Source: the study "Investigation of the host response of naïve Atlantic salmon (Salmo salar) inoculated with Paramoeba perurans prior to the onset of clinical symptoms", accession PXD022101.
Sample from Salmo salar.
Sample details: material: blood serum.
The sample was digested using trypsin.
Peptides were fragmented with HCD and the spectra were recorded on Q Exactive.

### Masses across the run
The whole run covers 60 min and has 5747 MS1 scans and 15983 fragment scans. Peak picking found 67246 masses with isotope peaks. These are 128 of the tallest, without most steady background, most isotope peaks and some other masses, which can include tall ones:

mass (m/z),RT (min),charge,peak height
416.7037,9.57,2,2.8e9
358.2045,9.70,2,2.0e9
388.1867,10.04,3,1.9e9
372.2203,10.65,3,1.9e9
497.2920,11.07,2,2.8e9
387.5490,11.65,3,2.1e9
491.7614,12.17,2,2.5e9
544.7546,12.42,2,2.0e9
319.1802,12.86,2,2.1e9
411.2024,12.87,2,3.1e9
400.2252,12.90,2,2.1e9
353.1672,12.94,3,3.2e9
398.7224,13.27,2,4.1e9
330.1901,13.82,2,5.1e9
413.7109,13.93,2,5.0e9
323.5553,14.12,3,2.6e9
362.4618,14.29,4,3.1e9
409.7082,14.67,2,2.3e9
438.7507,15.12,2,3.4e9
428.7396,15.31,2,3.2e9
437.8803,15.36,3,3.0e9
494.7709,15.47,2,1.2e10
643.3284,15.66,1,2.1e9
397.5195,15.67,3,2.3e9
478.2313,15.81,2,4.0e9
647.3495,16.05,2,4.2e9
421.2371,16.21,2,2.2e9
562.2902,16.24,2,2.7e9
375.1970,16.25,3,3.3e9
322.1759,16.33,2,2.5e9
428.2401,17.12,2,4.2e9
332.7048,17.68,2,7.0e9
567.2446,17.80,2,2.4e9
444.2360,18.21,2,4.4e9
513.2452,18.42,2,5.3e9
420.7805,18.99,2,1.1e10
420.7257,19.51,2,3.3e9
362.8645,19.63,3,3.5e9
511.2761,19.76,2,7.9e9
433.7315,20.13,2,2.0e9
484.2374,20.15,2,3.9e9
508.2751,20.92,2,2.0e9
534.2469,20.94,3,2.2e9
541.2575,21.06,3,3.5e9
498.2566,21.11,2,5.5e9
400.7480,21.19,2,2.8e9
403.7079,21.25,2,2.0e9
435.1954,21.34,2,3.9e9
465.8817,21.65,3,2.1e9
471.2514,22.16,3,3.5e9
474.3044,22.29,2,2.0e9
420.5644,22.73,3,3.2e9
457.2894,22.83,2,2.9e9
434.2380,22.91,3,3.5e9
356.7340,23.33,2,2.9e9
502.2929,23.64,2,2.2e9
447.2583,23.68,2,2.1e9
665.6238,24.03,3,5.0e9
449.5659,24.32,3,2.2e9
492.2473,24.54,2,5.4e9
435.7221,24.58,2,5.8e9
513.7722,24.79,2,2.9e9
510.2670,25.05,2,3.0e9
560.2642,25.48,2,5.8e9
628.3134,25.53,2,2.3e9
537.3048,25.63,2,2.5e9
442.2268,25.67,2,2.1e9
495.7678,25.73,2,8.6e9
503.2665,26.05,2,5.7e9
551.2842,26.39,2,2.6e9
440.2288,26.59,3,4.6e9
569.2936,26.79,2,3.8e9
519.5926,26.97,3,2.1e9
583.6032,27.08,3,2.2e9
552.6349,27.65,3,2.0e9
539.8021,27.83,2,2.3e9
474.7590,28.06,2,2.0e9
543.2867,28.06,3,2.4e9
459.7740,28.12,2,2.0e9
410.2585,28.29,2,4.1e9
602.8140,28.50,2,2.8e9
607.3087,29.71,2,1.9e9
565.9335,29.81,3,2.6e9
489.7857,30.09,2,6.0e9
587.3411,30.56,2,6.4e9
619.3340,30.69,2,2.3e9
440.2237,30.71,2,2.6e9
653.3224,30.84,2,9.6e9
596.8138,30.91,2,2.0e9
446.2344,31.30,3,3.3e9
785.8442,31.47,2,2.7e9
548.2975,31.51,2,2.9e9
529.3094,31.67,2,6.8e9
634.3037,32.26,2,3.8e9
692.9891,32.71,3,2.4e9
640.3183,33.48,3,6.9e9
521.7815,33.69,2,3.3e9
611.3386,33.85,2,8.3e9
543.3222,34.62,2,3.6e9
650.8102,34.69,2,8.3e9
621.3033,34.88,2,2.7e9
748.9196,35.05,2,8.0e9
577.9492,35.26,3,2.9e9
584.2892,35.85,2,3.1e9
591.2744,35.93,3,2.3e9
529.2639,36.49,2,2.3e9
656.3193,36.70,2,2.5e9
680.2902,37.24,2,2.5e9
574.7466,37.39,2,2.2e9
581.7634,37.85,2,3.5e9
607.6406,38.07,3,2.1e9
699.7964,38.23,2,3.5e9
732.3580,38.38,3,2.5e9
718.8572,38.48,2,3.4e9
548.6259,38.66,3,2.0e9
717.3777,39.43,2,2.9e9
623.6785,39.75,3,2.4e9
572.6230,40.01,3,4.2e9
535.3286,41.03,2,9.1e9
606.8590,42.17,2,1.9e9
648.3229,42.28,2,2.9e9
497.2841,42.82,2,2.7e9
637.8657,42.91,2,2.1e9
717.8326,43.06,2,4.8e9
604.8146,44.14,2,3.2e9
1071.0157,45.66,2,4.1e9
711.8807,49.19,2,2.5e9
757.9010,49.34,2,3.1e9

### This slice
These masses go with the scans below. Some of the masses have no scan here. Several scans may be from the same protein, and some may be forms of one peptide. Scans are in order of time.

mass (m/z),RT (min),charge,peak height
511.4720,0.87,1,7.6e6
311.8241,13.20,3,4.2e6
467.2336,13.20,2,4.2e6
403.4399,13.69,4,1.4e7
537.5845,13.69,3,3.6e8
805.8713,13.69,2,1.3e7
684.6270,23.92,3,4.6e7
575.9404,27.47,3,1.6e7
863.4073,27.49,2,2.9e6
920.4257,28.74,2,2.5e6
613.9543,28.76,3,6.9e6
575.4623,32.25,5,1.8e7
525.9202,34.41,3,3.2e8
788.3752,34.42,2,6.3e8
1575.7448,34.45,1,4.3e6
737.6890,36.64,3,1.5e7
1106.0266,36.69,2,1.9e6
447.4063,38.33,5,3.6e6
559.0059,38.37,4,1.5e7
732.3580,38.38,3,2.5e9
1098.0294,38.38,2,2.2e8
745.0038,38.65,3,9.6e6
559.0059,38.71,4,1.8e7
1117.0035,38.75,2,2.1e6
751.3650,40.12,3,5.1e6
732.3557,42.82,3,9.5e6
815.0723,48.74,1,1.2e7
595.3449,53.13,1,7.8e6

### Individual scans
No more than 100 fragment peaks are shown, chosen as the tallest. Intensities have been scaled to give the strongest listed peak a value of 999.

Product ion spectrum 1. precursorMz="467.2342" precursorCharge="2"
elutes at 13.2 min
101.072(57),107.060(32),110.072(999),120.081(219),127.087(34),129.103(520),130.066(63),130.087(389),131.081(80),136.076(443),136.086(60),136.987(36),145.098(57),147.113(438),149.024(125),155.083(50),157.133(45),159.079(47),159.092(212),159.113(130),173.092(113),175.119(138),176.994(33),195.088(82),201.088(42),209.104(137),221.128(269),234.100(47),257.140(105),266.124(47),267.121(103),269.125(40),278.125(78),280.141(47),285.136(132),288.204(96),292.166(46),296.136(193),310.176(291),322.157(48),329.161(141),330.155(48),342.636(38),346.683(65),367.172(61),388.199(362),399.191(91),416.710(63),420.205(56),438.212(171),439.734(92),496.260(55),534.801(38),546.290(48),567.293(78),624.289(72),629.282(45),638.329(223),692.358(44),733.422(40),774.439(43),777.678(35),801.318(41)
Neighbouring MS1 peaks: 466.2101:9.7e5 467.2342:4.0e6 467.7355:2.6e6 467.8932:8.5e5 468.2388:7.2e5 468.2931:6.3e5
Leading candidate: TGHAAWYK
Confidence: high, 99%
Lower-ranked matches: none
Protein: Lectin (LOC106597314, A0A1S3QVR5)
Explained peaks: 147.113 y1 | 310.176 y2 | 496.260 y3 | 567.293 y4 | 638.329 y5 | 388.199 y6^2+ | 416.710 y7^2+ | 159.079 b2 | 296.136 b3 | 367.172 b4 | 438.212 b5 | 624.289 b6 | 129.103 y1-H2O | 130.087 y1-NH3 | 292.166 y2-H2O | 278.125 b3-H2O | 131.081 a2 | 195.088 int(GH) | 209.104 int(HA) | 266.124 int(GHA) | 280.141 int(HAA) | 329.161 int(AAW) | 110.072 Imm-H | 136.076 Imm-Y | 159.092 Imm-W

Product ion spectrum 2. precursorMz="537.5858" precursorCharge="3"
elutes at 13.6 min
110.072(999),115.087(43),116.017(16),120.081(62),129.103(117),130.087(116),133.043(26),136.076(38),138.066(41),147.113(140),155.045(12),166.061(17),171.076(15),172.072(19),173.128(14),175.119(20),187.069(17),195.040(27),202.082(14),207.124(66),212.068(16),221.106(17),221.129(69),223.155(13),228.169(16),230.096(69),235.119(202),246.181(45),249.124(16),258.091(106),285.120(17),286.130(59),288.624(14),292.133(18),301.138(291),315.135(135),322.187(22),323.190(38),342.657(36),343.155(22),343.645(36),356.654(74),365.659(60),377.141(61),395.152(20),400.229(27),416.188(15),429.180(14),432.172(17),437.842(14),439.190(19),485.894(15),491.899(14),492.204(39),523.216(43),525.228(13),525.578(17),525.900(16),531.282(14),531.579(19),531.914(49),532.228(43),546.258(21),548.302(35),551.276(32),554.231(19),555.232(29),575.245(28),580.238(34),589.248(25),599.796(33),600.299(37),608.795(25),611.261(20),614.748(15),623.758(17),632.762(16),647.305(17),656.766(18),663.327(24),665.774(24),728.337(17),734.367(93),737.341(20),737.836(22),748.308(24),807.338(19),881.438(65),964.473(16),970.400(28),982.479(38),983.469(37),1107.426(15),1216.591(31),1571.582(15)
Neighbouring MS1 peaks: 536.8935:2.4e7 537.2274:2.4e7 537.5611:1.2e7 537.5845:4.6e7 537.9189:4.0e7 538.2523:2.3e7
Leading candidate: HPC[Carbamidomethyl]PHTFADNSTVK
Confidence: high, 99%
Lower-ranked matches: none
Protein: Lectin (LOC106597314, A0A1S3QVR5)
Explained peaks: 147.113 y1 | 246.181 y2 | 548.302 y5 | 663.327 y6 | 734.367 y7 | 881.438 y8 | 982.479 y9 | 1216.591 y11 | 608.795 y11^2+ | 737.341 y13^2+ | 491.899 y13^3+ | 235.119 b2 | 395.152 b3 | 492.204 b4 | 315.135 b5^2+ | 365.659 b6^2+ | 439.190 b7^2+ | 532.228 b9^2+ | 589.248 b10^2+ | 632.762 b11^2+ | 129.103 y1-H2O | 130.087 y1-NH3 | 228.169 y2-H2O | 531.282 y5-NH3 | 964.473 y9-H2O | 551.276 y10-H2O^2+ | 599.796 y11-H2O^2+ | 600.299 y11-NH3^2+ | 728.337 y13-H2O^2+ | 377.141 b3-H2O | 611.261 b5-H2O | 356.654 b6-H2O^2+ | 523.216 b9-H2O^2+ | 580.238 b10-H2O^2+ | 623.758 b11-H2O^2+ | 207.124 a2 | 531.579 precursor-H2O^3+ | 531.914 precursor-NH3^3+ | 187.069 int(AD) | 202.082 int(NS) | 221.129 int(TF-CO) | 230.096 int(PC[Carbamidomethyl]-CO) | 249.124 int(TF) | 258.091 int(PC[Carbamidomethyl]) | 110.072 Imm-H | 120.081 Imm-F | 133.043 Imm-C(cam) | 737.836 y13^2+ M+1

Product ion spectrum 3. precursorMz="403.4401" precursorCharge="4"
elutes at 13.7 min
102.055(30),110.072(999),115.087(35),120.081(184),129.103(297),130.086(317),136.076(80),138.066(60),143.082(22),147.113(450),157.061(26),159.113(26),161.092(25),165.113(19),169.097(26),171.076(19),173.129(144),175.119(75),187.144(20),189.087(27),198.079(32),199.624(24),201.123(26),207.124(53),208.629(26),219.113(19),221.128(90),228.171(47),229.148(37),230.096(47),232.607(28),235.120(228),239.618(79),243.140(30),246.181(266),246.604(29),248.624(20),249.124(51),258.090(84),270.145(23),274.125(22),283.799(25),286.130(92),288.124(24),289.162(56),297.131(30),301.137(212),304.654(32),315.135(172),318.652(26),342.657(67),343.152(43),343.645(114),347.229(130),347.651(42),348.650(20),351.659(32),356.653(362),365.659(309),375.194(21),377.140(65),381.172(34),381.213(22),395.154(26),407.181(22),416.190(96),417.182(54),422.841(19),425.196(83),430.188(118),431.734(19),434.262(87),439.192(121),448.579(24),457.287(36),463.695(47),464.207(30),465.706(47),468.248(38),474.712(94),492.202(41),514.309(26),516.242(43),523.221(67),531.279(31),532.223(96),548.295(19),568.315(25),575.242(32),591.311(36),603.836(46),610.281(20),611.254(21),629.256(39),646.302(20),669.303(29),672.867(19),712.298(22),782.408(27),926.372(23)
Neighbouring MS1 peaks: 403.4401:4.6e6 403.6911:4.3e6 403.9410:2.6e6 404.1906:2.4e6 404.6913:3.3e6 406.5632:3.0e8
The same neutral mass as scan 2, at another charge and at about the same time. The peaks in common include that scan's b3, b4, b5^2+, b6^2+, b7^2+, b9^2+, y1 and y2.
Leading candidate: HPC[Carbamidomethyl]PHTFADNSTVK
Confidence: high, 99%
Lower-ranked matches: none
Protein: Lectin (LOC106597314, A0A1S3QVR5)
Explained peaks: 147.113 y1 | 246.181 y2 | 347.229 y3 | 434.262 y4 | 235.120 b2 | 395.154 b3 | 198.079 b3^2+ | 492.202 b4 | 246.604 b4^2+ | 629.256 b5 | 315.135 b5^2+ | 365.659 b6^2+ | 439.192 b7^2+ | 474.712 b8^2+ | 532.223 b9^2+ | 129.103 y1-H2O | 130.086 y1-NH3 | 228.171 y2-H2O | 165.113 y3-H2O^2+ | 208.629 y4-H2O^2+ | 531.279 y5-NH3 | 646.302 y6-NH3 | 377.140 b3-H2O | 611.254 b5-H2O | 712.298 b6-H2O | 356.653 b6-H2O^2+ | 430.188 b7-H2O^2+ | 465.706 b8-H2O^2+ | 523.221 b9-H2O^2+ | 207.124 a2 | 464.207 a4 | 161.092 int(ST-CO) | 171.076 int(ST-H2O) | 173.129 int(TV-CO) | 189.087 int(ST) | 201.123 int(TV) | 219.113 int(FA) | 221.128 int(TF-CO) | 230.096 int(PC[Carbamidomethyl]-CO) | 249.124 int(TF) | 258.090 int(PC[Carbamidomethyl]) | 669.303 int(PHTFAD) | 110.072 Imm-H | 120.081 Imm-F

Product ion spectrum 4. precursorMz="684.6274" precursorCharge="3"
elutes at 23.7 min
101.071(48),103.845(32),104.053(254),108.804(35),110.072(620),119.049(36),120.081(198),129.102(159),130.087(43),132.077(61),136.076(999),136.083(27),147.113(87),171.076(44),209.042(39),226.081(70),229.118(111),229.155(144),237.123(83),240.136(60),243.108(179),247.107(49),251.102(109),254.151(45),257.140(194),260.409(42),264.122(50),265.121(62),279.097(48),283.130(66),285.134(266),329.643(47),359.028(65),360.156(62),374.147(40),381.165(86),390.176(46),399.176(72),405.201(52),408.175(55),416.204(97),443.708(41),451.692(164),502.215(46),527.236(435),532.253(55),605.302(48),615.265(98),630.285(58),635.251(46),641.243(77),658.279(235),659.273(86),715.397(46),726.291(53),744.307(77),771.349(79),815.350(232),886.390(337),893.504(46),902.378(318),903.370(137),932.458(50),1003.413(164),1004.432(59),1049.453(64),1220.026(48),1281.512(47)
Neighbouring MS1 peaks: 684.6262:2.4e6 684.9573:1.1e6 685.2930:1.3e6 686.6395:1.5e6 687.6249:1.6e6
Leading candidate: HFNQMLDYTSAENH[Carbamidomethyl]C[Carbamidomethyl]K
Confidence: medium, 75%
Lower-ranked matches: something else [very low, 25%]
Protein: Lectin (LOC106597314, A0A1S3QVR5), if the peptide is right
Explained peaks: 147.113 y1 | 615.265 y4 | 744.307 y5 | 815.350 y6 | 408.175 y6^2+ | 902.378 y7 | 451.692 y7^2+ | 1003.413 y8 | 502.215 y8^2+ | 1281.512 y10 | 285.134 b2 | 399.176 b3 | 527.236 b4 | 264.122 b4^2+ | 658.279 b5 | 329.643 b5^2+ | 771.349 b6 | 886.390 b7 | 1049.453 b8 | 129.102 y1-H2O | 130.087 y1-NH3 | 726.291 y5-H2O | 381.165 b3-H2O | 641.243 b5-NH3 | 257.140 a2 | 630.285 a5 | 229.118 int(LD) | 243.108 int(NQ) | 251.102 int(DY-CO) | 279.097 int(DY) | 360.156 int(MLD) | 374.147 int(NQM) | 390.176 int(FNQ) | 101.071 Imm-Q | 104.053 Imm-M | 110.072 Imm-H | 120.081 Imm-F | 136.076 Imm-Y

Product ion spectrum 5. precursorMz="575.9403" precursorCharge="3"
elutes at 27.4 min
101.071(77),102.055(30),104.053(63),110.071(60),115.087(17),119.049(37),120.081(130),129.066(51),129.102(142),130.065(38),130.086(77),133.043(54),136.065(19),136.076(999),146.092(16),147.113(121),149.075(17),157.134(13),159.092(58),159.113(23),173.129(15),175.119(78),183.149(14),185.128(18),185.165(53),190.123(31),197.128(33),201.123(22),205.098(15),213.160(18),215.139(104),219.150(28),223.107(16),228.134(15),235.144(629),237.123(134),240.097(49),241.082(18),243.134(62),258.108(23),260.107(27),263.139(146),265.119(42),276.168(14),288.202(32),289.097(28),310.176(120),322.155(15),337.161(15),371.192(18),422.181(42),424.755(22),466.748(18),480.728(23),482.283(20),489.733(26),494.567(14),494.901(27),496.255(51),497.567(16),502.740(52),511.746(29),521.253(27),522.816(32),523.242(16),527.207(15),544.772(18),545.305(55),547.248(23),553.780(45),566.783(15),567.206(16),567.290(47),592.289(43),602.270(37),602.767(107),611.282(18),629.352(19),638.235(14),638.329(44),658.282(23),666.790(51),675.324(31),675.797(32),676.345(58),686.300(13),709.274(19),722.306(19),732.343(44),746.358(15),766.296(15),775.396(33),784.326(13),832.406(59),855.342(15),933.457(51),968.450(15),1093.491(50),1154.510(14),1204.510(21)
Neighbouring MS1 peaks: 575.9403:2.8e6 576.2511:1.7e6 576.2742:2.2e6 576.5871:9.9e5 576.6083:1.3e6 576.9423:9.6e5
Relative to scan 1, this peptide measures about 792.35 Da heavier. Shared peaks include scan 1's y1, y2, y3, y4 and y5.
Leading candidate: YVIEQC[Carbamidomethyl]TGHAAWYK
Confidence: high, 99%
Lower-ranked matches: none
Protein: Lectin (LOC106597314, A0A1S3QVR5)
Explained peaks: 147.113 y1 | 310.176 y2 | 496.255 y3 | 567.290 y4 | 638.329 y5 | 832.406 y7 | 933.457 y8 | 1093.491 y9 | 547.248 y9^2+ | 611.282 y10^2+ | 675.797 y11^2+ | 732.343 y12^2+ | 263.139 b2 | 129.102 y1-H2O | 130.086 y1-NH3 | 1204.510 y10-NH3 | 602.270 y10-H2O^2+ | 602.767 y10-NH3^2+ | 666.790 y11-H2O^2+ | 235.144 a2 | 185.165 int(VI-CO) | 213.160 int(VI) | 215.139 int(IE-CO) | 240.097 int(EQ-H2O) | 243.134 int(IE) | 258.108 int(EQ) | 289.097 int(QC[Carbamidomethyl]) | 337.161 int(GHAA) | 371.192 int(IEQ) | 101.071 Imm-Q | 102.055 Imm-E | 110.071 Imm-H | 133.043 Imm-C(cam) | 136.076 Imm-Y | 159.092 Imm-W

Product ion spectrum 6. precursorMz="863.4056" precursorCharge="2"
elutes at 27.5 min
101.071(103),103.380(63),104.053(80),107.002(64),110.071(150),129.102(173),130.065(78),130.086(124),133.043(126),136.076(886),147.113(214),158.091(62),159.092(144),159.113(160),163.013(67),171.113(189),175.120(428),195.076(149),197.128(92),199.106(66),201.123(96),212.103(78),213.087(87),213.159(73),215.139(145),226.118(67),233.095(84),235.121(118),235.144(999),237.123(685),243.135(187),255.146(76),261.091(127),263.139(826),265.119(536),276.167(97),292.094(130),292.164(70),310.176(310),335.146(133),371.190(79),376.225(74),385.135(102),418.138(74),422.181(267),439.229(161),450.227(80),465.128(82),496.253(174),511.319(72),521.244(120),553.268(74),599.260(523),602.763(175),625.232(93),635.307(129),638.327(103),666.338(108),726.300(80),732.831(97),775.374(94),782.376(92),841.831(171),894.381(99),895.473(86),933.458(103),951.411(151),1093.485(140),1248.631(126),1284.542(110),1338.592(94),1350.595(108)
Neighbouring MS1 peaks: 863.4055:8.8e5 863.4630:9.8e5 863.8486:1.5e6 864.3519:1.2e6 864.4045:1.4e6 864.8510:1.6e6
The same neutral mass as scan 5, at another charge and at about the same time. Shared peaks include scan 5's b2, y1, y2, y3, y5, y8 and y9.
Leading candidate: YVIEQC[Carbamidomethyl]TGHAAWYK
Confidence: high, 99%
Lower-ranked matches: none
Protein: Lectin (LOC106597314, A0A1S3QVR5)
Explained peaks: 147.113 y1 | 310.176 y2 | 496.253 y3 | 638.327 y5 | 775.374 y6 | 933.458 y8 | 1093.485 y9 | 1350.595 y11 | 263.139 b2 | 376.225 b3 | 951.411 b8 | 129.102 y1-H2O | 130.086 y1-NH3 | 292.164 y2-H2O | 602.763 y10-NH3^2+ | 235.144 a2 | 371.190 int(IEQ) | 418.138 int(EQC[Carbamidomethyl]) | 101.071 Imm-Q | 110.071 Imm-H | 133.043 Imm-C(cam) | 136.076 Imm-Y | 159.092 Imm-W

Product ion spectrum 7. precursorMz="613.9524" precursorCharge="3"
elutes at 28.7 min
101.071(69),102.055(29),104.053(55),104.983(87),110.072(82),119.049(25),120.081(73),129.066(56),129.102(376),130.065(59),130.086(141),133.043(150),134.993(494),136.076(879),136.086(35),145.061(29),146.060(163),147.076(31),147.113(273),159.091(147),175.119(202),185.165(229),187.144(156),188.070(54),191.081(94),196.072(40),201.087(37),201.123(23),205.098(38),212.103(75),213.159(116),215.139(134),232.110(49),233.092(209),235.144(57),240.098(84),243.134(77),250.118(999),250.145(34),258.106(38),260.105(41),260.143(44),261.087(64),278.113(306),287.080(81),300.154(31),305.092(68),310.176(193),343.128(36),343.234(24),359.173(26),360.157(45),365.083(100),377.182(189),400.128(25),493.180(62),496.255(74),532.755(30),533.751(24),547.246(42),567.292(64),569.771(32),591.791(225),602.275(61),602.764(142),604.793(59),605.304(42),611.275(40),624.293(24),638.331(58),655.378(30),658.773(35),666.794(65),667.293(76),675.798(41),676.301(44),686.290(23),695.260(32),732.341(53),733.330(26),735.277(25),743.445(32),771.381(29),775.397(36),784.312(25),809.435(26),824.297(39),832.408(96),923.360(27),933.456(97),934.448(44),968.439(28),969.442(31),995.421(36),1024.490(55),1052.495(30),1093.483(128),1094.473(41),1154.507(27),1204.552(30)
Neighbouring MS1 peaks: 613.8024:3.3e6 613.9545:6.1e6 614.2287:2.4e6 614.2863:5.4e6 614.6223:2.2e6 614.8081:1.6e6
Against scan 5, the neutral mass is about 114.04 Da heavier. The peaks in common include that scan's y5, y7, y8, y9, y9^2+, y10^2+, y11^2+ and y12^2+. Shifted by that mass: that scan's b2 to 377.182 (b3 here).
Leading candidate: NYVIEQC[Carbamidomethyl]TGHAAWYK
Confidence: high, 99%
Lower-ranked matches: none
Protein: Lectin (LOC106597314, A0A1S3QVR5)
Explained peaks: 147.113 y1 | 310.176 y2 | 496.255 y3 | 567.292 y4 | 638.331 y5 | 832.408 y7 | 933.456 y8 | 1093.483 y9 | 547.246 y9^2+ | 611.275 y10^2+ | 675.798 y11^2+ | 732.341 y12^2+ | 278.113 b2 | 377.182 b3 | 129.102 y1-H2O | 130.086 y1-NH3 | 147.076 y2-NH3^2+ | 602.764 y10-NH3^2+ | 666.794 y11-H2O^2+ | 260.105 b2-H2O | 261.087 b2-NH3 | 359.173 b3-H2O | 360.157 b3-NH3 | 602.275 b5-NH3 | 250.118 a2 | 185.165 int(VI-CO) | 213.159 int(VI) | 215.139 int(IE-CO) | 240.098 int(EQ-H2O) | 243.134 int(IE) | 258.106 int(EQ) | 101.071 Imm-Q | 102.055 Imm-E | 110.072 Imm-H | 133.043 Imm-C(cam) | 136.076 Imm-Y | 159.091 Imm-W | 667.293 y11-H2O^2+ M+1 | 676.301 y11^2+ M+1

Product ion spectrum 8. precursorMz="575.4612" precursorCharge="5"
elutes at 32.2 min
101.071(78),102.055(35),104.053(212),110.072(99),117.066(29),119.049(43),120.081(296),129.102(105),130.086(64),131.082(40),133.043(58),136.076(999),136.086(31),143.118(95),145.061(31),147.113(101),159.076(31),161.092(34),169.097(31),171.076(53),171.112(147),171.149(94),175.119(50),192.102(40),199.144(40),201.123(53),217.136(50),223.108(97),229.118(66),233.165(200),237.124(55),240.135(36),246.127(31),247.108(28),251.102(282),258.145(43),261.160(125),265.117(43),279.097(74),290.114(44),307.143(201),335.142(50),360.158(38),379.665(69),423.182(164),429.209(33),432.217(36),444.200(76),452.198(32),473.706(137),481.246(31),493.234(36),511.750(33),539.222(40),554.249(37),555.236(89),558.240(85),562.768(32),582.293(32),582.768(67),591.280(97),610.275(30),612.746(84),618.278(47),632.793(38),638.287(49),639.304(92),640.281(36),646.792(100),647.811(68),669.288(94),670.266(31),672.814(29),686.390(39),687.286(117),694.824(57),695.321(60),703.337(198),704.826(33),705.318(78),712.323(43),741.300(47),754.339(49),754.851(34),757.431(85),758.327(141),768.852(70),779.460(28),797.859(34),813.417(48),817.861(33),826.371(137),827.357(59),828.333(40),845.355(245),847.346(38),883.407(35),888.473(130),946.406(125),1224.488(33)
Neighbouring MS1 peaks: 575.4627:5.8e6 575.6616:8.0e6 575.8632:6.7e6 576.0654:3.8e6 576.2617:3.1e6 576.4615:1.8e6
Leading candidate: LGSYC[Carbamidomethyl]IK[Carbamidomethyl]HFNQMLDYTSAENHC[Carbamidomethyl]K
Confidence: low, 40%
Lower-ranked matches: LGSYC[Carbamidomethyl]IKH[Carbamidomethyl]FNQMLDYTSAENHC[Carbamidomethyl]K [very low, 30%]; something else [very low, 30%]
Protein: Lectin (LOC106597314, A0A1S3QVR5), if the peptide is right
Explained peaks, taking the likeliest candidate: 147.113 y1 | 307.143 y2 | 444.200 y3 | 558.240 y4 | 687.286 y5 | 758.327 y6 | 379.665 y6^2+ | 845.355 y7 | 423.182 y7^2+ | 946.406 y8 | 473.706 y8^2+ | 555.236 y9^2+ | 1224.488 y10 | 612.746 y10^2+ | 669.288 y11^2+ | 171.112 b2 | 258.145 b3 | 582.293 b9^2+ | 639.304 b10^2+ | 703.337 b11^2+ | 768.852 b12^2+ | 129.102 y1-H2O | 130.086 y1-NH3 | 290.114 y2-NH3 | 670.266 y5-NH3 | 335.142 y5-H2O^2+ | 741.300 y6-NH3 | 827.357 y7-H2O | 828.333 y7-NH3 | 847.346 y14-NH3^2+ | 240.135 b3-H2O | 694.824 b11-NH3^2+ | 143.118 a2 | 117.066 int(GS-CO) | 131.082 int(SA-CO) | 145.061 int(GS) | 159.076 int(SA) | 201.123 int(LD-CO) | 223.108 int(SY-CO) | 229.118 int(LD) | 237.124 int(YT-CO) | 247.108 int(YT-H2O) | 251.102 int(SY) | 265.117 int(YT) | 279.097 int(DY) | 360.158 int(MLD) | 101.071 Imm-Q | 102.055 Imm-E | 104.053 Imm-M | 110.072 Imm-H | 120.081 Imm-F | 133.043 Imm-C(cam) | 136.076 Imm-Y | 695.321 b11-NH3^2+ M+1

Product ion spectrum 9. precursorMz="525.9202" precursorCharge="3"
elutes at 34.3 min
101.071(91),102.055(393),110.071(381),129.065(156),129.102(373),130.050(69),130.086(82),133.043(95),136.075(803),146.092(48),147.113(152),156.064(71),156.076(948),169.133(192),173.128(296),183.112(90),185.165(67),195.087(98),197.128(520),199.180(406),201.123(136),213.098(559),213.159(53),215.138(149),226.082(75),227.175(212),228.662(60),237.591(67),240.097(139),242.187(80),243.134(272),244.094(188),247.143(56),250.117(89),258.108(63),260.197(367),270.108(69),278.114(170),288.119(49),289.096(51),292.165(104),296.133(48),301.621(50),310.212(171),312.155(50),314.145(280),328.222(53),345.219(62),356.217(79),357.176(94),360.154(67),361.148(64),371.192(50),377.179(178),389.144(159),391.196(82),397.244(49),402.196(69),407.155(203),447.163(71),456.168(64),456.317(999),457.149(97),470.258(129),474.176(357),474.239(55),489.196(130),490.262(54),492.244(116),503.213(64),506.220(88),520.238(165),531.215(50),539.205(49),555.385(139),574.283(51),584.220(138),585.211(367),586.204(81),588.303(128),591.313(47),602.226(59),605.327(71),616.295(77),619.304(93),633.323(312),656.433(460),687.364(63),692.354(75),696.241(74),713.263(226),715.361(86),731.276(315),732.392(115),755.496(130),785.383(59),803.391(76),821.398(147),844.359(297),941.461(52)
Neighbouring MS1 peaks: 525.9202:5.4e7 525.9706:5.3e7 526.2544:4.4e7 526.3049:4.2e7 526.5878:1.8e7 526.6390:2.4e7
Leading candidate: LLENYVIEQC[Carbamidomethyl]TGH
Confidence: high, 99%
Lower-ranked matches: none
Protein: Lectin (LOC106597314, A0A1S3QVR5)
Explained peaks: 156.076 y1 | 213.098 y2 | 314.145 y3 | 474.176 y4 | 237.591 y4^2+ | 301.621 y5^2+ | 731.276 y6 | 844.359 y7 | 227.175 b2 | 356.217 b3 | 470.258 b4 | 633.323 b5 | 732.392 b6 | 195.087 y2-H2O | 296.133 y3-H2O | 456.168 y4-H2O | 584.220 y5-H2O | 585.211 y5-NH3 | 713.263 y6-H2O | 616.295 b5-NH3 | 715.361 b6-NH3 | 199.180 a2 | 328.222 a3 | 605.327 a5 | 185.165 int(VI-CO) | 213.159 int(VI) | 215.138 int(LE-CO) | 226.082 int(EN-H2O) | 240.097 int(EQ-H2O) | 243.134 int(LE) | 244.094 int(EN) | 250.117 int(NY-CO) | 258.108 int(EQ) | 278.114 int(NY) | 289.096 int(QC[Carbamidomethyl]) | 357.176 int(LEN) | 371.192 int(IEQ) | 377.179 int(NYV) | 389.144 int(ENY-H2O) | 407.155 int(ENY) | 447.163 int(QC[Carbamidomethyl]TG) | 490.262 int(NYVI) | 506.220 int(ENYV) | 520.238 int(LENY) | 101.071 Imm-Q | 102.055 Imm-E | 110.071 Imm-H | 133.043 Imm-C(cam) | 136.075 Imm-Y

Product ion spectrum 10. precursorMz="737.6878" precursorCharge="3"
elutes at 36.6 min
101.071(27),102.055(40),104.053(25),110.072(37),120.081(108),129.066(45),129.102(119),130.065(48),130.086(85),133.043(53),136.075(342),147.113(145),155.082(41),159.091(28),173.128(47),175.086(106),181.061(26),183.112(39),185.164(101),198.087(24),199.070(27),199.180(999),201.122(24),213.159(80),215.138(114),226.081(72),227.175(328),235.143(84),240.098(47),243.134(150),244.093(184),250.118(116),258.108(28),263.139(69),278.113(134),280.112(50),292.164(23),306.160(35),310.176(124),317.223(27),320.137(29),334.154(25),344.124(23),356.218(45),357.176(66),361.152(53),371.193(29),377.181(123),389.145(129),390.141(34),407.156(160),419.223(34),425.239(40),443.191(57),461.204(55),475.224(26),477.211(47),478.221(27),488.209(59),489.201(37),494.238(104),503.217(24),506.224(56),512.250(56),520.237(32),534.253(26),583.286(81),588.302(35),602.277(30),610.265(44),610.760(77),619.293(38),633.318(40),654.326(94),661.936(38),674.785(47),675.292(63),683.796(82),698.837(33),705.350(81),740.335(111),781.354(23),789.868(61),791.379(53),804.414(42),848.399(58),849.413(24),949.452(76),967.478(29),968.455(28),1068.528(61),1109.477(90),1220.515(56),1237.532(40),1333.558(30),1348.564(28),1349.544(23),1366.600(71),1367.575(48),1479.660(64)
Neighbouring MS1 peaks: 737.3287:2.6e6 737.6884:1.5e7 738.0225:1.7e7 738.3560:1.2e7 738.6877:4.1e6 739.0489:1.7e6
Relative to scan 5, the neutral mass is about 485.24 Da heavier. The peaks in common include that scan's y1 and y2. Moved by the same mass, divided by the ion's charge: scan 5's y9^2+ to 789.868 (y13^2+ here).
Leading candidate: LLENYVIEQC[Carbamidomethyl]TGHAAW[Oxidation]YK
Confidence: fairly high, 90%
Lower-ranked matches: none
Protein: Lectin (LOC106597314, A0A1S3QVR5)
Explained peaks: 147.113 y1 | 310.176 y2 | 512.250 y3 | 583.286 y4 | 654.326 y5 | 791.379 y6 | 848.399 y7 | 949.452 y8 | 475.224 y8^2+ | 1109.477 y9 | 1237.532 y10 | 1366.600 y11 | 683.796 y11^2+ | 1479.660 y12 | 740.335 y12^2+ | 789.868 y13^2+ | 227.175 b2 | 356.218 b3 | 633.318 b5 | 129.102 y1-H2O | 130.086 y1-NH3 | 292.164 y2-H2O | 494.238 y3-H2O | 1220.515 y10-NH3 | 610.265 y10-H2O^2+ | 610.760 y10-NH3^2+ | 1348.564 y11-H2O | 1349.544 y11-NH3 | 674.785 y11-H2O^2+ | 781.354 y13-NH3^2+ | 199.180 a2 | 185.164 int(VI-CO) | 213.159 int(VI) | 215.138 int(LE-CO) | 226.081 int(EN-H2O) | 235.143 int(YV-CO) | 240.098 int(EQ-H2O) | 243.134 int(LE) | 244.093 int(EN) | 250.118 int(NY-CO) | 258.108 int(EQ) | 263.139 int(YV) | 278.113 int(NY) | 357.176 int(LEN) | 371.193 int(IEQ) | 377.181 int(NYV) | 389.145 int(ENY-H2O) | 390.141 int(QC[Carbamidomethyl]T) | 407.156 int(ENY) | 506.224 int(ENYV) | 520.237 int(LENY) | 101.071 Imm-Q | 102.055 Imm-E | 110.072 Imm-H | 133.043 Imm-C(cam) | 136.075 Imm-Y | 159.091 Imm-W | 675.292 y11-H2O^2+ M+1

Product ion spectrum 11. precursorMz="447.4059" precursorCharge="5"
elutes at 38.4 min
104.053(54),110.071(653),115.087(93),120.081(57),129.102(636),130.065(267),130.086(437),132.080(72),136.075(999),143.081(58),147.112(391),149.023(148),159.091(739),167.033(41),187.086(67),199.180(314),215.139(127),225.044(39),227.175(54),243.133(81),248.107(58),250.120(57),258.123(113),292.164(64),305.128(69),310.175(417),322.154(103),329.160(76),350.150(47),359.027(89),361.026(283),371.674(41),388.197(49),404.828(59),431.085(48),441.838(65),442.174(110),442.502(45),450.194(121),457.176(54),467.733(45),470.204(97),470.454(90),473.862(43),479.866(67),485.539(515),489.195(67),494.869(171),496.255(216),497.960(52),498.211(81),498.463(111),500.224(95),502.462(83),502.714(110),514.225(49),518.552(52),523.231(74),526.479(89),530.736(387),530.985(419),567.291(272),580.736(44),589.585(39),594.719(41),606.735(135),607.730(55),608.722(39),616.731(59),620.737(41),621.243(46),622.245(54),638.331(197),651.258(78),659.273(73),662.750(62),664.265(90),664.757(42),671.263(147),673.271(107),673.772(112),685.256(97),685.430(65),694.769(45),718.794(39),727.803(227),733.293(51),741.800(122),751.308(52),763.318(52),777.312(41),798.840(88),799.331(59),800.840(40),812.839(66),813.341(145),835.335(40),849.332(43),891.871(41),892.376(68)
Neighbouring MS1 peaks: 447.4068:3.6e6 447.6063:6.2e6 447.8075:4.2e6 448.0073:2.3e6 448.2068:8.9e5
Relative to scan 10, the neutral mass is about 21.95 Da heavier. Recurring here: scan 10's b2, y1 and y2. Shifted by that mass, divided by the ion's charge: scan 10's y11^2+ to 694.769, y12^2+ to 751.308, y13^2+ to 800.840.
Leading candidate: LLENYVIEQC[Carbamidomethyl]TGHAAWYK + a calcium ion in place of two protons (+37.947 Da) (site open)
Confidence: fairly high, 90%
Lower-ranked matches: none
Protein: Lectin (LOC106597314, A0A1S3QVR5)
Explained peaks: 147.112 y1 | 310.175 y2 | 496.255 y3 | 567.291 y4 | 638.331 y5 | 388.197 y6^2+ | 694.769 y11^2+ | 751.308 y12^2+ | 800.840 y13^2+ | 227.175 b2 | 129.102 y1-H2O | 130.086 y1-NH3 | 292.164 y2-H2O | 199.180 a2 | 329.160 int(AAW) | 110.071 Imm-H | 136.075 Imm-Y | 159.091 Imm-W

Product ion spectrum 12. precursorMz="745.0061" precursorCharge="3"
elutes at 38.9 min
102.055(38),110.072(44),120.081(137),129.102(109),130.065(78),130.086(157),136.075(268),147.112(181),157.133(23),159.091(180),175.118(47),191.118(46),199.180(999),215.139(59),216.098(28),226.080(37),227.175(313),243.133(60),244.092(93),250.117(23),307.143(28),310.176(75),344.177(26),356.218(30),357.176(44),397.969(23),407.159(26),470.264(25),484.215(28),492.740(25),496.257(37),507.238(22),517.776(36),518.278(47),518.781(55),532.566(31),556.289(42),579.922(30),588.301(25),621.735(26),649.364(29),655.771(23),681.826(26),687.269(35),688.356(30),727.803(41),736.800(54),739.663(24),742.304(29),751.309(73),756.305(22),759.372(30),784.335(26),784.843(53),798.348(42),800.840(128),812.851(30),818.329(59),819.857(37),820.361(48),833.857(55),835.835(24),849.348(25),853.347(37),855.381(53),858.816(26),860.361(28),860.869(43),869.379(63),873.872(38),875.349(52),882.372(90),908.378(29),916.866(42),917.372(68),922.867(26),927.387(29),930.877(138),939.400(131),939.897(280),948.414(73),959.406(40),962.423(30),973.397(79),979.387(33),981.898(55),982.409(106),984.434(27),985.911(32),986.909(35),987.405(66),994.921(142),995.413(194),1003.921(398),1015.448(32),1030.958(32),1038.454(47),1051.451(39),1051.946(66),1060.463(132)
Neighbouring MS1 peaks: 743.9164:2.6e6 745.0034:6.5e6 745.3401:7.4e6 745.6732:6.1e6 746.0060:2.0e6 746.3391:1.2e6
Same neutral mass as scan 11, in a different charge state. The peaks in common include that scan's b2, y1, y2, y3, y12^2+ and y13^2+.
Leading candidate: LLENYVIEQC[Carbamidomethyl]TGHAAWYK and a calcium ion in place of two protons (+37.947 Da), position not fixed by the fragments
Confidence: fairly high, 90%
Lower-ranked matches: none
Protein: Lectin (LOC106597314, A0A1S3QVR5)
Explained peaks: 147.112 y1 | 310.176 y2 | 496.257 y3 | 751.309 y12^2+ | 800.840 y13^2+ | 882.372 y14^2+ | 939.400 y15^2+ | 1003.921 y16^2+ | 1060.463 y17^2+ | 227.175 b2 | 356.218 b3 | 470.264 b4 | 798.348 b13^2+ | 833.857 b14^2+ | 869.379 b15^2+ | 962.423 b16^2+ | 129.102 y1-H2O | 130.086 y1-NH3 | 742.304 y12-H2O^2+ | 873.872 y14-NH3^2+ | 930.877 y15-NH3^2+ | 994.921 y16-H2O^2+ | 995.413 y16-NH3^2+ | 1051.451 y17-H2O^2+ | 1051.946 y17-NH3^2+ | 860.869 b15-NH3^2+ | 199.180 a2 | 215.139 int(LE-CO) | 216.098 int(EN-CO) | 226.080 int(EN-H2O) | 243.133 int(LE) | 244.092 int(EN) | 357.176 int(LEN) | 102.055 Imm-E | 110.072 Imm-H | 136.075 Imm-Y | 159.091 Imm-W | 939.897 y15^2+ M+1

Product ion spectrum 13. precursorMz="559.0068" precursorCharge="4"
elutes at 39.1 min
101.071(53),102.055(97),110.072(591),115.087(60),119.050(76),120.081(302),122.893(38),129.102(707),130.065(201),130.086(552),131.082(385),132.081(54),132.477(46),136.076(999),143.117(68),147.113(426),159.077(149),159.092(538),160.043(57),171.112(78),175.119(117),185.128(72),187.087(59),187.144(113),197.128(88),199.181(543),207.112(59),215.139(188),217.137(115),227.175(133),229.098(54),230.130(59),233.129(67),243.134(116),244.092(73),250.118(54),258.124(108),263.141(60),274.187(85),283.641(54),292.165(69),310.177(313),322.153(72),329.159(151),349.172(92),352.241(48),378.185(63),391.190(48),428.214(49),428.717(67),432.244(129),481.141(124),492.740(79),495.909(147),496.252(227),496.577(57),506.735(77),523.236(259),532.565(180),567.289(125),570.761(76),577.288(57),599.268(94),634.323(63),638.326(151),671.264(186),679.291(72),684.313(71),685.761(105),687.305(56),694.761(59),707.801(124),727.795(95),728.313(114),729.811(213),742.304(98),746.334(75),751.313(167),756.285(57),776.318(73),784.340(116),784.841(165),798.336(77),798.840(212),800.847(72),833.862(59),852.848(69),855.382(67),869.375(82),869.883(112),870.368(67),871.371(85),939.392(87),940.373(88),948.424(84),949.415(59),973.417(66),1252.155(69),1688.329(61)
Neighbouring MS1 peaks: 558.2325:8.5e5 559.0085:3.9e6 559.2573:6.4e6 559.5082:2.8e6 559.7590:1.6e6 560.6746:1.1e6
Same neutral mass as scan 12, at another charge and at about the same time. The peaks in common include scan 12's b14^2+, b15^2+, y1, y2, y3, y12^2+, y13^2+ and y15^2+.
Leading candidate: LLENYVIEQC[Carbamidomethyl]TGHAAWYK with a calcium ion in place of two protons (+37.947 Da) (unlocalised)
Confidence: fairly high, 90%
Lower-ranked matches: none
Protein: Lectin (LOC106597314, A0A1S3QVR5)
Explained peaks: 147.113 y1 | 310.177 y2 | 496.252 y3 | 567.289 y4 | 638.326 y5 | 694.761 y11^2+ | 751.313 y12^2+ | 800.847 y13^2+ | 939.392 y15^2+ | 227.175 b2 | 798.336 b13^2+ | 833.862 b14^2+ | 869.375 b15^2+ | 129.102 y1-H2O | 130.086 y1-NH3 | 292.165 y2-H2O | 685.761 y11-H2O^2+ | 742.304 y12-H2O^2+ | 199.181 a2 | 329.159 int(AAW) | 101.071 Imm-Q | 102.055 Imm-E | 110.072 Imm-H | 136.076 Imm-Y | 159.092 Imm-W | 869.883 b15^2+ M+1

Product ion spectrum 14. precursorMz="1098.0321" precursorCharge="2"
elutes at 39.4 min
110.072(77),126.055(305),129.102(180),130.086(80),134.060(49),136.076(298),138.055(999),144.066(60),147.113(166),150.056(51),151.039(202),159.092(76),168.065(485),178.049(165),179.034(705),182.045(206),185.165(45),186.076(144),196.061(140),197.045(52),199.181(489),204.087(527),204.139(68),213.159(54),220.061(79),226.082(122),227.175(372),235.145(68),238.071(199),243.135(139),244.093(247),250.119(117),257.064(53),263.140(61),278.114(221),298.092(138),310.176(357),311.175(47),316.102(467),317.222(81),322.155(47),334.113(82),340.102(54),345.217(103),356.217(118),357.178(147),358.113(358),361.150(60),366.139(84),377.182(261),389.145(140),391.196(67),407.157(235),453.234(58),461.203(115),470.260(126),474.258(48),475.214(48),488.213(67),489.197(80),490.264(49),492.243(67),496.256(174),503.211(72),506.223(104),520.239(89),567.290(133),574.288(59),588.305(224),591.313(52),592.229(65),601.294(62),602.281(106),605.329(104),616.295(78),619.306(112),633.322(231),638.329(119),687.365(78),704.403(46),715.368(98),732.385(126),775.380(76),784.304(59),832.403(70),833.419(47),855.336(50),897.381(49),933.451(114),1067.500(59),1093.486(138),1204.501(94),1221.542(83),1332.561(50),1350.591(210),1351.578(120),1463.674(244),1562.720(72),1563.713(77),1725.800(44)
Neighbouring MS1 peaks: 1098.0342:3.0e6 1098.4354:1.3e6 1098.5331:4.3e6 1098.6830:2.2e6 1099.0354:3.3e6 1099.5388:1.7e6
Compared with scan 10, the neutral mass is about 15.99 Da lighter. Recurring here: that scan's b2, b3, b5, y1 and y2. Shifted by that mass: scan 10's y3 to 496.256, y4 to 567.290, y5 to 638.329, y6 to 775.380, y7 to 832.403.
Leading candidate: LLENYVIEQC[Carbamidomethyl]TGHAAWYK
Confidence: high, 99%
Lower-ranked matches: none
Protein: Lectin (LOC106597314, A0A1S3QVR5)
Explained peaks: 147.113 y1 | 310.176 y2 | 496.256 y3 | 567.290 y4 | 638.329 y5 | 775.380 y6 | 832.403 y7 | 933.451 y8 | 1093.486 y9 | 1221.542 y10 | 1350.591 y11 | 1463.674 y12 | 1562.720 y13 | 1725.800 y14 | 227.175 b2 | 356.217 b3 | 470.260 b4 | 633.322 b5 | 732.385 b6 | 129.102 y1-H2O | 130.086 y1-NH3 | 1204.501 y10-NH3 | 1332.561 y11-H2O | 453.234 b4-NH3 | 616.295 b5-NH3 | 715.368 b6-NH3 | 199.181 a2 | 605.329 a5 | 357.178 int(LEN) | 377.182 int(NYV) | 389.145 int(ENY-H2O) | 407.157 int(ENY) | 490.264 int(NYVI) | 506.223 int(ENYV) | 520.239 int(LENY) | 110.072 Imm-H | 136.076 Imm-Y | 159.092 Imm-W | 1563.713 y13 M+1

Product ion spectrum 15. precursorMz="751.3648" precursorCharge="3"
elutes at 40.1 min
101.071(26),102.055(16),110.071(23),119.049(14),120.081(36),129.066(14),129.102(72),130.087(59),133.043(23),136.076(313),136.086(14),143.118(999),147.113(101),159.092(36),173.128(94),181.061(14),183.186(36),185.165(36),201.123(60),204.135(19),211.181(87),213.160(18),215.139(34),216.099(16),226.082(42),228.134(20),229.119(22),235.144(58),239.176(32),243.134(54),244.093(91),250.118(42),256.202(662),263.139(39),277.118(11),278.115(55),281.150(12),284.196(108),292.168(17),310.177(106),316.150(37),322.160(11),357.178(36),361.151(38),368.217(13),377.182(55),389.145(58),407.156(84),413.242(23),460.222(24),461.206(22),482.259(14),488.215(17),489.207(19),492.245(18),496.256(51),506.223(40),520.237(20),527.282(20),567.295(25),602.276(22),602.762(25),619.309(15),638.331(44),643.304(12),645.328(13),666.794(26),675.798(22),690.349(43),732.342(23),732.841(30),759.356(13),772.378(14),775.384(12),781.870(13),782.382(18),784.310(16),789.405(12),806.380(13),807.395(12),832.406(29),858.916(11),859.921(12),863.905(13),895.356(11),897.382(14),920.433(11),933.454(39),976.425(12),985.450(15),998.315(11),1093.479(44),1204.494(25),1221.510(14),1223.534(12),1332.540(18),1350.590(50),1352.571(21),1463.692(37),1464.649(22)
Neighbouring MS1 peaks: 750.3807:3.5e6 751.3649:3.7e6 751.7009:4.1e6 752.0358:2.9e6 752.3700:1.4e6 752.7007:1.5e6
Against scan 14, this peptide measures about 57.02 Da heavier. Recurring here: that scan's y4, y5, y6, y7, y8, y9, y11 and y12. Moved by the same mass: scan 14's b2 to 284.196, b3 to 413.242, b4 to 527.282, b5 to 690.349, b6 to 789.405.
Leading candidate: [Carbamidomethyl]-LLENYVIEQC[Carbamidomethyl]TGHAAWYK
Confidence: medium, 75%
Lower-ranked matches: something else [very low, 25%]
Protein: Lectin (LOC106597314, A0A1S3QVR5), if the peptide is right
Explained peaks: 147.113 y1 | 310.177 y2 | 496.256 y3 | 567.295 y4 | 638.331 y5 | 775.384 y6 | 832.406 y7 | 933.454 y8 | 1093.479 y9 | 1350.590 y11 | 675.798 y11^2+ | 1463.692 y12 | 732.342 y12^2+ | 781.870 y13^2+ | 920.433 y15^2+ | 284.196 b2 | 413.242 b3 | 527.282 b4 | 690.349 b5 | 789.405 b6 | 129.102 y1-H2O | 130.087 y1-NH3 | 292.168 y2-H2O | 602.276 y10-H2O^2+ | 602.762 y10-NH3^2+ | 666.794 y11-H2O^2+ | 976.425 y16-NH3^2+ | 772.378 b6-NH3 | 143.118 a1 | 256.202 a2 | 185.165 int(VI-CO) | 213.160 int(VI) | 215.139 int(LE-CO) | 216.099 int(EN-CO) | 226.082 int(EN-H2O) | 235.144 int(YV-CO) | 243.134 int(LE) | 244.093 int(EN) | 250.118 int(NY-CO) | 263.139 int(YV) | 278.115 int(NY) | 357.178 int(LEN) | 377.182 int(NYV) | 389.145 int(ENY-H2O) | 407.156 int(ENY) | 506.223 int(ENYV) | 520.237 int(LENY) | 101.071 Imm-Q | 102.055 Imm-E | 110.071 Imm-H | 133.043 Imm-C(cam) | 136.076 Imm-Y | 159.092 Imm-W | 732.841 y12^2+ M+1

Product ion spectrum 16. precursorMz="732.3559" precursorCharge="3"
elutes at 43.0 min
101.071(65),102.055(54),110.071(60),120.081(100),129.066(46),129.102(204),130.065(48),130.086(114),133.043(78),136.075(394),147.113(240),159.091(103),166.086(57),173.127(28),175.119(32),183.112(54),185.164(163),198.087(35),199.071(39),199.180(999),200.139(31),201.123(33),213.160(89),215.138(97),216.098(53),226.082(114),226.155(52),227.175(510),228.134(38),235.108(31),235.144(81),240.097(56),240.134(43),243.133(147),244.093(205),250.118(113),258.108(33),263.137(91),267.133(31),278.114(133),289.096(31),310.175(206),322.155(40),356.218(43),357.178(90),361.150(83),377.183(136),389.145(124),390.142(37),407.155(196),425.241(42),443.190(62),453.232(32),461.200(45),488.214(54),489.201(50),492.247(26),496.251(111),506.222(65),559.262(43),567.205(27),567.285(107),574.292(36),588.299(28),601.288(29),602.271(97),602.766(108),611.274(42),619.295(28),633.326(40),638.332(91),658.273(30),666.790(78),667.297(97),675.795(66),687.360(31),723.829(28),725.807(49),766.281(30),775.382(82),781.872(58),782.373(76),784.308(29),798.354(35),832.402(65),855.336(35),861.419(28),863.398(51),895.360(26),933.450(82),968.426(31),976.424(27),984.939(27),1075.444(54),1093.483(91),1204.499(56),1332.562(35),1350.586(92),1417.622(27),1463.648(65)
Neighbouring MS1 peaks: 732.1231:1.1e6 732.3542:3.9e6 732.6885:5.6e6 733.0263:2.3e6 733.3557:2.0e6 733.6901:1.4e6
Same neutral mass as scan 14, in a different charge state, but 4 min later. Shared peaks include that scan's y4, y5, y6, y7, y8, y9, y11 and y12.
Leading candidate: LLENYVIEQC[Carbamidomethyl]TGHAAWYK
Confidence: high, 99%
Lower-ranked matches: none
Protein: Lectin (LOC106597314, A0A1S3QVR5)
Explained peaks: 147.113 y1 | 310.175 y2 | 496.251 y3 | 567.285 y4 | 638.332 y5 | 775.382 y6 | 832.402 y7 | 933.450 y8 | 1093.483 y9 | 611.274 y10^2+ | 1350.586 y11 | 675.795 y11^2+ | 1463.648 y12 | 781.872 y13^2+ | 863.398 y14^2+ | 984.939 y16^2+ | 227.175 b2 | 356.218 b3 | 633.326 b5 | 129.102 y1-H2O | 130.086 y1-NH3 | 1204.499 y10-NH3 | 602.271 y10-H2O^2+ | 602.766 y10-NH3^2+ | 1332.562 y11-H2O | 666.790 y11-H2O^2+ | 667.297 y11-NH3^2+ | 723.829 y12-NH3^2+ | 976.424 y16-NH3^2+ | 453.232 b4-NH3 | 199.180 a2 | 185.164 int(VI-CO) | 213.160 int(VI) | 215.138 int(LE-CO) | 216.098 int(EN-CO) | 226.082 int(EN-H2O) | 235.144 int(YV-CO) | 240.097 int(EQ-H2O) | 243.133 int(LE) | 244.093 int(EN) | 250.118 int(NY-CO) | 258.108 int(EQ) | 263.137 int(YV) | 278.114 int(NY) | 289.096 int(QC[Carbamidomethyl]) | 377.183 int(NYV) | 389.145 int(ENY-H2O) | 390.142 int(QC[Carbamidomethyl]T) | 407.155 int(ENY) | 506.222 int(ENYV) | 101.071 Imm-Q | 102.055 Imm-E | 110.071 Imm-H | 133.043 Imm-C(cam) | 136.075 Imm-Y | 159.091 Imm-W | 782.373 y13^2+ M+1

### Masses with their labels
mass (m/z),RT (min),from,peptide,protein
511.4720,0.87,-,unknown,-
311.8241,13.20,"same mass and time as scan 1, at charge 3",TGHAAWYK,Lectin (A0A1S3QVR5)
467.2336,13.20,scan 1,TGHAAWYK,Lectin (A0A1S3QVR5)
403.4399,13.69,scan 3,HPC[Carbamidomethyl]PHTFADNSTVK,Lectin (A0A1S3QVR5)
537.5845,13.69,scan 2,HPC[Carbamidomethyl]PHTFADNSTVK,Lectin (A0A1S3QVR5)
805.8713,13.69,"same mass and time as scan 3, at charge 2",HPC[Carbamidomethyl]PHTFADNSTVK,Lectin (A0A1S3QVR5)
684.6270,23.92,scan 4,HFNQMLDYTSAENH[Carbamidomethyl]C[Carbamidomethyl]K (uncertain),"Lectin (A0A1S3QVR5), if the peptide is right"
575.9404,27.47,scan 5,YVIEQC[Carbamidomethyl]TGHAAWYK,Lectin (A0A1S3QVR5)
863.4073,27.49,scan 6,YVIEQC[Carbamidomethyl]TGHAAWYK,Lectin (A0A1S3QVR5)
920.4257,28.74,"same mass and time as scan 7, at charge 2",NYVIEQC[Carbamidomethyl]TGHAAWYK,Lectin (A0A1S3QVR5)
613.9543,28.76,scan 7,NYVIEQC[Carbamidomethyl]TGHAAWYK,Lectin (A0A1S3QVR5)
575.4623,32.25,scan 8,LGSYC[Carbamidomethyl]IK[Carbamidomethyl]HFNQMLDYTSAENHC[Carbamidomethyl]K (only a guess),"Lectin (A0A1S3QVR5), if the peptide is right"
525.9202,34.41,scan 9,LLENYVIEQC[Carbamidomethyl]TGH,Lectin (A0A1S3QVR5)
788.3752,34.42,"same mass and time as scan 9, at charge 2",LLENYVIEQC[Carbamidomethyl]TGH,Lectin (A0A1S3QVR5)
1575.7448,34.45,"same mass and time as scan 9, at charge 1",LLENYVIEQC[Carbamidomethyl]TGH,Lectin (A0A1S3QVR5)
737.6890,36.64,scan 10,LLENYVIEQC[Carbamidomethyl]TGHAAW[Oxidation]YK,Lectin (A0A1S3QVR5)
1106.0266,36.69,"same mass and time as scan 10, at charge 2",LLENYVIEQC[Carbamidomethyl]TGHAAW[Oxidation]YK,Lectin (A0A1S3QVR5)
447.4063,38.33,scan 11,LLENYVIEQC[Carbamidomethyl]TGHAAWYK with a calcium ion in place of two protons (+37.947 Da); the site is not settled,Lectin (A0A1S3QVR5)
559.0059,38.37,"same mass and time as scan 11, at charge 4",LLENYVIEQC[Carbamidomethyl]TGHAAWYK + a calcium ion in place of two protons (+37.947 Da) (site open),Lectin (A0A1S3QVR5)
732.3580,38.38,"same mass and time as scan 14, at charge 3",LLENYVIEQC[Carbamidomethyl]TGHAAWYK,Lectin (A0A1S3QVR5)
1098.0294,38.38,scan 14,LLENYVIEQC[Carbamidomethyl]TGHAAWYK,Lectin (A0A1S3QVR5)
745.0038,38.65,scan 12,LLENYVIEQC[Carbamidomethyl]TGHAAWYK with a calcium ion in place of two protons (+37.947 Da); the site is not settled,Lectin (A0A1S3QVR5)
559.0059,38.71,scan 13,"LLENYVIEQC[Carbamidomethyl]TGHAAWYK plus a calcium ion in place of two protons (+37.947 Da), site not determined",Lectin (A0A1S3QVR5)
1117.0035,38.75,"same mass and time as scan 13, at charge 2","LLENYVIEQC[Carbamidomethyl]TGHAAWYK and a calcium ion in place of two protons (+37.947 Da), position not fixed by the fragments",Lectin (A0A1S3QVR5)
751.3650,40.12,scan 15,[Carbamidomethyl]-LLENYVIEQC[Carbamidomethyl]TGHAAWYK (uncertain),"Lectin (A0A1S3QVR5), if the peptide is right"
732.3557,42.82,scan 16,LLENYVIEQC[Carbamidomethyl]TGHAAWYK,Lectin (A0A1S3QVR5)
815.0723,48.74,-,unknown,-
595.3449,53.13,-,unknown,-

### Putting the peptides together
- Scans 1, 2, 3, 5, 6, 7, 9, 10, 11, 12, 13, 14 and 16: 6 peptides of Lectin (LOC106597314, A0A1S3QVR5). These scans cover residues 17-48 of its 201 residues. Scans 4, 8 and 15 may belong here too.